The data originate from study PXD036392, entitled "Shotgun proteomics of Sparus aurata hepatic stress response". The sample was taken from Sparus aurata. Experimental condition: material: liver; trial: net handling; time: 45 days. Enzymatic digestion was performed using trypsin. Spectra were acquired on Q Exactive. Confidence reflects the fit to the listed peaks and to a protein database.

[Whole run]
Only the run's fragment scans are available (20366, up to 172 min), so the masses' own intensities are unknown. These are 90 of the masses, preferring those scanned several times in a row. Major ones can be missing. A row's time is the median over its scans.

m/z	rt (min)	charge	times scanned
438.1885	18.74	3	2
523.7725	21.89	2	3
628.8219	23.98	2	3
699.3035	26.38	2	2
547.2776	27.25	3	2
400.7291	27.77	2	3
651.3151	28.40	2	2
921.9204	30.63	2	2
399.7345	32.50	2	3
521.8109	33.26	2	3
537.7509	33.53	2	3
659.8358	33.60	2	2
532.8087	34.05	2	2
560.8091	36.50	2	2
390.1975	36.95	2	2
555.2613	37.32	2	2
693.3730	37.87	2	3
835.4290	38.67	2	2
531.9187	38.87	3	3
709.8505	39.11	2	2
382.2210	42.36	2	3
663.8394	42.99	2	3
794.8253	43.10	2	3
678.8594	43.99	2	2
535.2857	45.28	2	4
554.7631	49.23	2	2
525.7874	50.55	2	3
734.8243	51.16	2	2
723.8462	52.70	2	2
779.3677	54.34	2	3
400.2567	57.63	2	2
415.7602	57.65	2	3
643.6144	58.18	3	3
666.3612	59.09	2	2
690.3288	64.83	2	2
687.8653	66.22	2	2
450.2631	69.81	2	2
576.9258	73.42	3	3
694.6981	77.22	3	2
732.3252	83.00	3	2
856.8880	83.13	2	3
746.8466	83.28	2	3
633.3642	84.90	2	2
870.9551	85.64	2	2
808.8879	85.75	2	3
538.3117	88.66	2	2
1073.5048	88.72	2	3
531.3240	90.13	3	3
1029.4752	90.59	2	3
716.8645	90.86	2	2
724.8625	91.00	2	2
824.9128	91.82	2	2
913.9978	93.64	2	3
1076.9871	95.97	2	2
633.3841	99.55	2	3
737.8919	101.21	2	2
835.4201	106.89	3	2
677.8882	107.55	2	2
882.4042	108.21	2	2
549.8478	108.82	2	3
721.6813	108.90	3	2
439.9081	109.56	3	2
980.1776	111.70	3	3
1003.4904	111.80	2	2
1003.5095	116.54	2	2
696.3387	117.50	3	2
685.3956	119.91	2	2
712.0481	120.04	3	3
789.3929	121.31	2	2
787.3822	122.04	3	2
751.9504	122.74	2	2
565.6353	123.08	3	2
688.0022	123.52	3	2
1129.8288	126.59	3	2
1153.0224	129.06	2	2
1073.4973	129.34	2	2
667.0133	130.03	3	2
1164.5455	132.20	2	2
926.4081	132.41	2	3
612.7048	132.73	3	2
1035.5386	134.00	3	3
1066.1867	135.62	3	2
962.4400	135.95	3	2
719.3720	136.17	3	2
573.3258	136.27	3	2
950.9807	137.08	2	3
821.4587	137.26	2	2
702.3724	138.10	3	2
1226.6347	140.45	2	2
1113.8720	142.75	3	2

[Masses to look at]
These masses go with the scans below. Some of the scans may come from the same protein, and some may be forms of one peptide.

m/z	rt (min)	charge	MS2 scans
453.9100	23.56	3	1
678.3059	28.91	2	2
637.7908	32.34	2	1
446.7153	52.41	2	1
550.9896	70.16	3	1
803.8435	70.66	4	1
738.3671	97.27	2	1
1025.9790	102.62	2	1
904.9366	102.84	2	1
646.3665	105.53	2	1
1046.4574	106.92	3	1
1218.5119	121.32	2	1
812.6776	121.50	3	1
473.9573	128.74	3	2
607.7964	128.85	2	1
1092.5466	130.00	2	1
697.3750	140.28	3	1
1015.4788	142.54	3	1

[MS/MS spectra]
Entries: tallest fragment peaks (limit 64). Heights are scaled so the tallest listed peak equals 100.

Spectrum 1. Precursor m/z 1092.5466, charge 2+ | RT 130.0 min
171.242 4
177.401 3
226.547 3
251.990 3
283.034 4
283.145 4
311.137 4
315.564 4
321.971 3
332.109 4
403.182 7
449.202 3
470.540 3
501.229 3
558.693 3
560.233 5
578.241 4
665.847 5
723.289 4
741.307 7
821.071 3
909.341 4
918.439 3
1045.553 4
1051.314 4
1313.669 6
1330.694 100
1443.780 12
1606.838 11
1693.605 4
Matched peaks: 1045.553 -> y10, 1330.694 -> y13 +PTS, 665.847 -> y13^2, 1443.780 -> y14 +I, 1606.838 -> y15 +Y, 332.109 -> b3 +ESD, 578.241 -> b5 +VF, 741.307 -> b6 +Y, 1313.669 -> y13-17, 560.233 -> b5-18, 723.289 -> b6-18, 283.145 -> int FY-28, 311.137 -> int FY, 449.202 -> int SDVF
Interpretation: ESDVFYIPTSGLSGENLVTR, 90%

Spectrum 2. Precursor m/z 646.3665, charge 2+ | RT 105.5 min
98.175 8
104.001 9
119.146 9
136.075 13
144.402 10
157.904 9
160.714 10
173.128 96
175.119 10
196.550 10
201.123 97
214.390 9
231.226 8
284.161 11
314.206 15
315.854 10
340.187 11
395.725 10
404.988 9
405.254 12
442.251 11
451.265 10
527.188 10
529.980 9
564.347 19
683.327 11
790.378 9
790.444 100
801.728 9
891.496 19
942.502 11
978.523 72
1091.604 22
Matched peaks: 175.119 -> y1 +R, 451.265 -> y3 +LY, 564.347 -> y4 +I, 790.444 -> y6 +PE, 395.725 -> y6^2, 891.496 -> y7 +T, 978.523 -> y8 +S, 1091.604 -> y9 +L, 201.123 -> b2 +SL, 314.206 -> b3 +L, 173.128 -> a2, 340.187 -> int PEI, 136.075 -> immonium Y
Interpretation: SLLSTPEILYR, 99%

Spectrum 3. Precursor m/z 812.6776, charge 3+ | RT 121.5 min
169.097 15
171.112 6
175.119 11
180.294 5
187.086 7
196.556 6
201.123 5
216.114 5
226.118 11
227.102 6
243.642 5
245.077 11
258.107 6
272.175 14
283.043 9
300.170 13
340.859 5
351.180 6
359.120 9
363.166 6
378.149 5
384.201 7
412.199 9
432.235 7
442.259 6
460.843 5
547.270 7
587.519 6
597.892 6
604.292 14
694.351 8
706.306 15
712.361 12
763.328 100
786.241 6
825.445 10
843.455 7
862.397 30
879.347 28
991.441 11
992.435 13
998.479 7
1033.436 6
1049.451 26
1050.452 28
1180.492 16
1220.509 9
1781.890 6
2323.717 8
Matched peaks: 175.119 -> y1 +R, 432.235 -> y3 +WA, 706.306 -> y6 +GGC(cam), 763.328 -> y7 +G, 862.397 -> y8 +V, 991.441 -> y9 +E, 1220.509 -> y11 +ND, 300.170 -> b2 +LW, 272.175 -> a2, 359.120 -> int NDE, 363.166 -> int TFN
Interpretation: LWSSEDYSTFNDEVGGGC(cam)WAR, 90%

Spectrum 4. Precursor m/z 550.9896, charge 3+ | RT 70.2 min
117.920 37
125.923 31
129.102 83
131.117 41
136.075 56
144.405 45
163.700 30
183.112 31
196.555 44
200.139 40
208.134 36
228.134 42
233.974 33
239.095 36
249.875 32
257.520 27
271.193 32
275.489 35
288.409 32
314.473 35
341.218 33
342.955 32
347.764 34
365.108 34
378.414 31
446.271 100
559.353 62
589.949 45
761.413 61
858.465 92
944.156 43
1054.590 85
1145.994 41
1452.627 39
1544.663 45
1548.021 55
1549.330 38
Matched peaks: 446.271 -> y4, 559.353 -> y5 +I, 761.413 -> y7 +SD, 858.465 -> y8 +P, 1054.590 -> y10 +PV, 228.134 -> b2 +LN, 341.218 -> b3 +L, 200.139 -> a2
Interpretation: LNLQKPVPSDIAISR, 99%

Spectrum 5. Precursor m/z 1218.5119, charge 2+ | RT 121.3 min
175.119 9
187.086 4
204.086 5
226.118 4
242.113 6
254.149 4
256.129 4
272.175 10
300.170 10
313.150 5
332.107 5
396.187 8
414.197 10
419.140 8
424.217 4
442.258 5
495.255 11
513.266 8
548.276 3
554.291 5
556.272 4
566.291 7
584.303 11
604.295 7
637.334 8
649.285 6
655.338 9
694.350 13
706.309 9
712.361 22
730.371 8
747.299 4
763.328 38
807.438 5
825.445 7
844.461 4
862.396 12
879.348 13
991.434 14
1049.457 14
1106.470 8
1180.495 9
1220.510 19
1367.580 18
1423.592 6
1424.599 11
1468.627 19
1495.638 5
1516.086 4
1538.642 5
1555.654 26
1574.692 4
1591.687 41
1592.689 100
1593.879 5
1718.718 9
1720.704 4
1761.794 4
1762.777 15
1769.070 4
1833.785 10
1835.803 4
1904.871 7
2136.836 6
The same neutral mass as scan 3, at another charge and at about the same time. Shared peaks include scan 3's b2, y1, y6, y7, y8, y9 and y11.
Matched peaks: 175.119 -> y1 +R, 649.285 -> y5, 706.309 -> y6 +G, 763.328 -> y7 +G, 862.396 -> y8 +V, 991.434 -> y9 +E, 1106.470 -> y10 +D, 1220.510 -> y11 +N, 1367.580 -> y12 +F, 1468.627 -> y13 +T, 1555.654 -> y14 +S, 1718.718 -> y15 +Y, 2136.836 -> y19, 300.170 -> b2 +LW, 1538.642 -> y14-17, 272.175 -> a2, 332.107 -> int SED, 419.140 -> int SSED
Interpretation: LWSSEDYSTFNDEVGGGC(cam)WAR, 99%

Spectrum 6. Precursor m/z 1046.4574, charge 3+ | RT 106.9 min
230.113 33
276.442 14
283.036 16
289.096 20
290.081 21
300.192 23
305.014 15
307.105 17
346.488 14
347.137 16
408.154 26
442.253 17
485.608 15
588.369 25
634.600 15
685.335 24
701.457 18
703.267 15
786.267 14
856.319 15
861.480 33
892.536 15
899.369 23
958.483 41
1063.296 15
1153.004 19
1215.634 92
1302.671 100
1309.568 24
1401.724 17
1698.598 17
Matched peaks: 307.105 -> y2 +QC(cam), 408.154 -> y3 +T, 899.369 -> b7, 289.096 -> y2-18, 290.081 -> y2-17
Interpretation: IPDC(cam)FEHPGATEYNFHSTSLPSEITQC(cam), 60%
Probable co-eluting peptide: SVLASKEENPANEGFC(cam)VSPQEC(cam)LGTGLLK [z=3] - 300.192 -> b3, 588.369 -> y6, 701.457 -> y7, 958.483 -> b9, 1215.634 -> y11, 1302.671 -> y12

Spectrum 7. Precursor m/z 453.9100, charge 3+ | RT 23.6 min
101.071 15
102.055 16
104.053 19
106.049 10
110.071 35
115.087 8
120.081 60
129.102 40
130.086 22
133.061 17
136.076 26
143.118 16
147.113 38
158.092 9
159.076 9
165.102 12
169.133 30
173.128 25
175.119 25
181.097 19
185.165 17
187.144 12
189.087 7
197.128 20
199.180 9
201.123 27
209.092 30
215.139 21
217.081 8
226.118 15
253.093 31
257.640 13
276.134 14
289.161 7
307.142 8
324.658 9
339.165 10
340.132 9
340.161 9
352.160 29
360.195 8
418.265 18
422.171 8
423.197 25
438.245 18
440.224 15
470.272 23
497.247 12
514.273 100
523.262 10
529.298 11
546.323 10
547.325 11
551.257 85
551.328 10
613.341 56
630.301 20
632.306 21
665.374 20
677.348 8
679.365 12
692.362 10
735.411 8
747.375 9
Matched peaks: 175.119 -> y1 +R, 289.161 -> y2 +N, 514.273 -> y4 +PQ, 257.640 -> y4^2, 613.341 -> y5 +V, 253.093 -> b2 +DH, 352.160 -> b3 +V, 423.197 -> b4 +A, 551.257 -> b5 +Q, 276.134 -> b5^2, 324.658 -> b6^2 +P, 747.375 -> b7 +V, 158.092 -> y1-17, 497.247 -> y4-17, 630.301 -> b6-18, 523.262 -> a5, 340.161 -> int PQN, 101.071 -> immonium Q, 110.071 -> immonium H
Interpretation: DHVAQPVVPQNR, 99%

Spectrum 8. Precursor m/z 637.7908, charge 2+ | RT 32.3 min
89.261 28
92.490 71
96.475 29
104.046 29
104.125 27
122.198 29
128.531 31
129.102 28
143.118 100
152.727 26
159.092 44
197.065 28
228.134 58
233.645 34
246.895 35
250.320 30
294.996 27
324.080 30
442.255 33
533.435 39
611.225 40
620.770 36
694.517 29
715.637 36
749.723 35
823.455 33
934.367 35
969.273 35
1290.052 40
Matched peaks: 611.225 -> y5, 934.367 -> y7 +WH, 228.134 -> b3 +AVG, 129.102 -> y1-18, 143.118 -> a2, 159.092 -> immonium W
Interpretation: AVGIWHC(cam)GSC(cam)K, 90%

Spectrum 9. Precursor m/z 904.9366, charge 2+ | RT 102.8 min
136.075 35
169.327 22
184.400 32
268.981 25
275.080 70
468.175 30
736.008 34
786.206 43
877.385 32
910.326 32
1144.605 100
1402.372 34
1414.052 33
Matched peaks: 1144.605 -> y10, 275.080 -> b2 +NC(cam), 136.075 -> immonium Y
Interpretation: NC(cam)GYAVPTQC(cam)IDGILK, 60%

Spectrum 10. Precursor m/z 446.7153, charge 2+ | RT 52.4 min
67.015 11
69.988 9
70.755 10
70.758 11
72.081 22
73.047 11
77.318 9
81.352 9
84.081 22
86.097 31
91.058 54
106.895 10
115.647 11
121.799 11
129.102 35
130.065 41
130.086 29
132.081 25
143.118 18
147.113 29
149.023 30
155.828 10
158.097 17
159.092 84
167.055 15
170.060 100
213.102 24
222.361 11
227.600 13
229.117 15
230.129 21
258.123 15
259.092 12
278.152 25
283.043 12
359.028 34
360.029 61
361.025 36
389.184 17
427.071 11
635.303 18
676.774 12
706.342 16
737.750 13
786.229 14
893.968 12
Matched peaks: 147.113 -> y1 +K, 278.152 -> y2 +M, 635.303 -> y5 +VEE, 706.342 -> y6 +A, 258.123 -> b2 +WA, 129.102 -> y1-18, 130.086 -> y1-17, 389.184 -> y3-18, 230.129 -> a2, 72.081 -> immonium V, 84.081 -> immonium K-17, 159.092 -> immonium W
Interpretation: WAVEEMK, 95%

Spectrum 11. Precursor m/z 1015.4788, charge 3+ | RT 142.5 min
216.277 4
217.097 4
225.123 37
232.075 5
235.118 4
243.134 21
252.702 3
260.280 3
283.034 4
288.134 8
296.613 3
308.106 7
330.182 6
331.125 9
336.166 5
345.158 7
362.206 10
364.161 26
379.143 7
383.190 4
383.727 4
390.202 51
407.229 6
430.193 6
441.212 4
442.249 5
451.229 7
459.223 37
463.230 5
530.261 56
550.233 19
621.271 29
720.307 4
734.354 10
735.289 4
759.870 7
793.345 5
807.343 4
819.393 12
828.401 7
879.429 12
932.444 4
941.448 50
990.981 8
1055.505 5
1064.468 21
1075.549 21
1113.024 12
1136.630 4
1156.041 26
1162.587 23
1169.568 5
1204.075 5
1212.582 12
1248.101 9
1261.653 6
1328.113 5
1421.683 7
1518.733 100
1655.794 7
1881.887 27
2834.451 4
Matched peaks: 451.229 -> y3 +FER, 879.429 -> y7, 1075.549 -> y9 +PV, 1162.587 -> y10 +S, 1261.653 -> y11 +V, 1421.683 -> y12 +C(cam), 1518.733 -> y13 +P, 759.870 -> y13^2, 1655.794 -> y14 +H, 828.401 -> y14^2, 1881.887 -> y16 +PE, 941.448 -> y16^2, 990.981 -> y17^2 +V, 1055.505 -> y18^2 +E, 1156.041 -> y20^2 +SN, 1212.582 -> y21^2 +I, 1248.101 -> y22^2 +A, 1328.113 -> y23^2 +C(cam), 243.134 -> b2 +(ac)-SL, 390.202 -> b3 +F, 550.233 -> b4 +C(cam), 621.271 -> b5 +A, 734.354 -> b6 +I, 1064.468 -> b9 +SNE, 819.393 -> y14-18^2, 932.444 -> y16-18^2, 1204.075 -> y21-17^2, 225.123 -> b2-18, 362.206 -> a3, 232.075 -> int C(cam)A, 235.118 -> int HP, 308.106 -> int FC(cam), 331.125 -> int SNE, 345.158 -> int C(cam)AI, 364.161 -> int PEH, 379.143 -> int FC(cam)A, 430.193 -> int SNEV, 463.230 -> int VPEH
Interpretation: (ac)-SLFC(cam)AISNEVPEHPC(cam)VSPVSNQVFER, 99%

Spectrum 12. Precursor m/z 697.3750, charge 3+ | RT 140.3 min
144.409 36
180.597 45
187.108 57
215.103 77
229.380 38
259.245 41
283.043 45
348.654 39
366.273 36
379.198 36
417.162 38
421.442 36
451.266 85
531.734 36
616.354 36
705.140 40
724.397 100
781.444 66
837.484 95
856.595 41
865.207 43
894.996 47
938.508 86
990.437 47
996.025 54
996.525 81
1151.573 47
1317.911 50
Matched peaks: 451.266 -> y3 +YIR, 616.354 -> y10^2, 724.397 -> y12^2 +SE, 837.484 -> y14^2 +IL, 894.996 -> y15^2 +D, 938.508 -> y16^2 +S, 996.025 -> y17^2 +D, 215.103 -> b2 +VD, 417.162 -> b4 +SD, 187.108 -> a2, 996.525 -> y17^2 M+1
Interpretation: VDSDILSELVRPSIDYIR, 90%

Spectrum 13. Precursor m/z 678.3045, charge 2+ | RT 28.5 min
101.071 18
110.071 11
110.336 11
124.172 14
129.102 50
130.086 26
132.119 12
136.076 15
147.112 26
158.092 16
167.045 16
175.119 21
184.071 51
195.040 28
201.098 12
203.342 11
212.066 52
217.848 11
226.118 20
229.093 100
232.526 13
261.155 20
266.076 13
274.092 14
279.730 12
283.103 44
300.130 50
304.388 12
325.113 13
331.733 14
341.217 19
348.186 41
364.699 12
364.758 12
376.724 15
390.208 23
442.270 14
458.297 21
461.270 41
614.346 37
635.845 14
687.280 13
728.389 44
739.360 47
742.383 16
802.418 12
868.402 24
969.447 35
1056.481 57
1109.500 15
Matched peaks: 147.112 -> y1 +K, 261.155 -> y2 +N, 348.186 -> y3 +S, 461.270 -> y4 +L, 739.360 -> y6 +YD, 868.402 -> y7 +E, 969.447 -> y8 +T, 1056.481 -> y9 +S, 229.093 -> b2 +NN, 300.130 -> b3 +A, 129.102 -> y1-18, 130.086 -> y1-17, 1109.500 -> y10-18, 212.066 -> b2-17, 283.103 -> b3-17, 201.098 -> a2, 136.076 -> immonium Y
Interpretation: NNASTEYDLSNK, 99%

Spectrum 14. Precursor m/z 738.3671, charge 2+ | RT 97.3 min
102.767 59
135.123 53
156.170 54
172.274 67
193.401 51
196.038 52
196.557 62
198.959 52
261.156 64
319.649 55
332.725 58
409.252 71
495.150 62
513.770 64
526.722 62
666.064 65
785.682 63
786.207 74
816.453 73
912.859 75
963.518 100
Matched peaks: 261.156 -> y2 +NK, 816.453 -> y7, 963.518 -> y8 +F
Interpretation: GDGPWFQVNTLNK, 90%

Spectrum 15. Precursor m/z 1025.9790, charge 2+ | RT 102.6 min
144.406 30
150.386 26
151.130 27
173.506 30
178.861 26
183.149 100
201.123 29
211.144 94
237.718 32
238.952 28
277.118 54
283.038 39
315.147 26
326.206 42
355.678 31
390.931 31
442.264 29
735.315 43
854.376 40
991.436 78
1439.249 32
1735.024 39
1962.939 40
Matched peaks: 326.206 -> y3 +PLP, 201.123 -> b2 +VT, 735.315 -> b6, 211.144 -> y2-18, 854.376 -> b15-18^2
Interpretation: VTFEEEPGKDVYDESPLP, 60%

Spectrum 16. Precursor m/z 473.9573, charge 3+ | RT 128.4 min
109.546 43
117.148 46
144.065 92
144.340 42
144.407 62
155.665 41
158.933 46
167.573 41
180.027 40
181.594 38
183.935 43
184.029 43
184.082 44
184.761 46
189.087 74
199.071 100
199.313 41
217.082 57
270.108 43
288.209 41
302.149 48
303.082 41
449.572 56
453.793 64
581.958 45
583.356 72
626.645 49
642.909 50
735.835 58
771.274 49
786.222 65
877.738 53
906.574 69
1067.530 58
Matched peaks: 583.356 -> y5, 906.574 -> y8 +PLL, 453.793 -> y8^2, 217.082 -> b2 +DT, 199.071 -> b2-18, 270.108 -> b3-18, 189.087 -> a2
Interpretation: DTAIIPLLHSVLK, 90%

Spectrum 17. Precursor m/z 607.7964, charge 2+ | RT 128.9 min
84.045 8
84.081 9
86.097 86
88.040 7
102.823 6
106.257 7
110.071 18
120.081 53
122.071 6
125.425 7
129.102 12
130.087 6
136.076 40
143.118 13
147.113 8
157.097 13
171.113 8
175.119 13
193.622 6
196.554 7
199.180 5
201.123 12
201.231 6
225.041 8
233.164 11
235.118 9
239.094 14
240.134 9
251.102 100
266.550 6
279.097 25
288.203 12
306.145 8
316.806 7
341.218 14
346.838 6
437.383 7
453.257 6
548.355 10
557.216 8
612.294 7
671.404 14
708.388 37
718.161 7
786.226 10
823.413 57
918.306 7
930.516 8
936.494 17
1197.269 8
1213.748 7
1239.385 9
Matched peaks: 175.119 -> y1 +R, 288.203 -> y2 +I, 548.355 -> y4 +FL, 708.388 -> y5 +C(cam), 823.413 -> y6 +D, 936.494 -> y7 +I, 279.097 -> b2 +DY, 88.040 -> a1, 251.102 -> a2, 86.097 -> immonium L/I, 120.081 -> immonium F, 136.076 -> immonium Y
Interpretation: DYIDC(cam)FLIR, 99%

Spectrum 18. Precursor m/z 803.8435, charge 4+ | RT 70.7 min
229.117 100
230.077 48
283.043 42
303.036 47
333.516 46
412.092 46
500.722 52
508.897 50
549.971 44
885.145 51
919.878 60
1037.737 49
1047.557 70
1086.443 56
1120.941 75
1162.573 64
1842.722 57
Matched peaks: 1086.443 -> y8, 919.878 -> y14^2, 1120.941 -> y18^2, 229.117 -> b2 +VE, 230.077 -> int GGD
Interpretation: VEIGGDAQTTDGTEPSHMHYENDENYFR, 60%

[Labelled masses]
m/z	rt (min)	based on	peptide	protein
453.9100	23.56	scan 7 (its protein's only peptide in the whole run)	DHVAQPVVPQNR	acin1b (rests on one peptide)
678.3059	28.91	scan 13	NNASTEYDLSNK	RPL3
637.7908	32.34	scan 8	AVGIWHC(cam)GSC(cam)K	Zgc:171772 (A0A671YPA5)
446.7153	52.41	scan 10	WAVEEMK	CANX
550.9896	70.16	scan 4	LNLQKPVPSDIAISR	MTHFD1
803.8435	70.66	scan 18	VEIGGDAQTTDGTEPSHMHYENDENYFR (uncertain)	GALC, if the peptide is right
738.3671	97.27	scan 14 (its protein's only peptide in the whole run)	GDGPWFQVNTLNK	NDUFB5 (rests on one peptide)
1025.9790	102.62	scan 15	VTFEEEPGKDVYDESPLP (uncertain)	SLC4A1, if the peptide is right
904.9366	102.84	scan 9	NC(cam)GYAVPTQC(cam)IDGILK (uncertain)	APOH, if the peptide is right
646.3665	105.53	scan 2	SLLSTPEILYR	DERL1
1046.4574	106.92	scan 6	IPDC(cam)FEHPGATEYNFHSTSLPSEITQC(cam) (uncertain)	APOH, if the peptide is right
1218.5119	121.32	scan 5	LWSSEDYSTFNDEVGGGC(cam)WAR	GALC
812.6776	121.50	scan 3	LWSSEDYSTFNDEVGGGC(cam)WAR	GALC
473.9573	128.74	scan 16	DTAIIPLLHSVLK	Cytochrome P450, family 2, subfamily Y, polypeptide 3 (A0A671WT51)
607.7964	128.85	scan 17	DYIDC(cam)FLIR	Cytochrome P450, family 2, subfamily Y, polypeptide 3 (A0A671WT51)
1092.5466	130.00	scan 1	ESDVFYIPTSGLSGENLVTR	HBS1L
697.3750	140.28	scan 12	VDSDILSELVRPSIDYIR	LANCL2
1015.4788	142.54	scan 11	(ac)-SLFC(cam)AISNEVPEHPC(cam)VSPVSNQVFER	PRPF19

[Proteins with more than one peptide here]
- Scans 16 and 17: 2 peptides of Cytochrome P450, family 2, subfamily Y, polypeptide 3 (LOC115575969, A0A671WT51). These scans cover residues 294-302 and 416-428 of its 522 residues.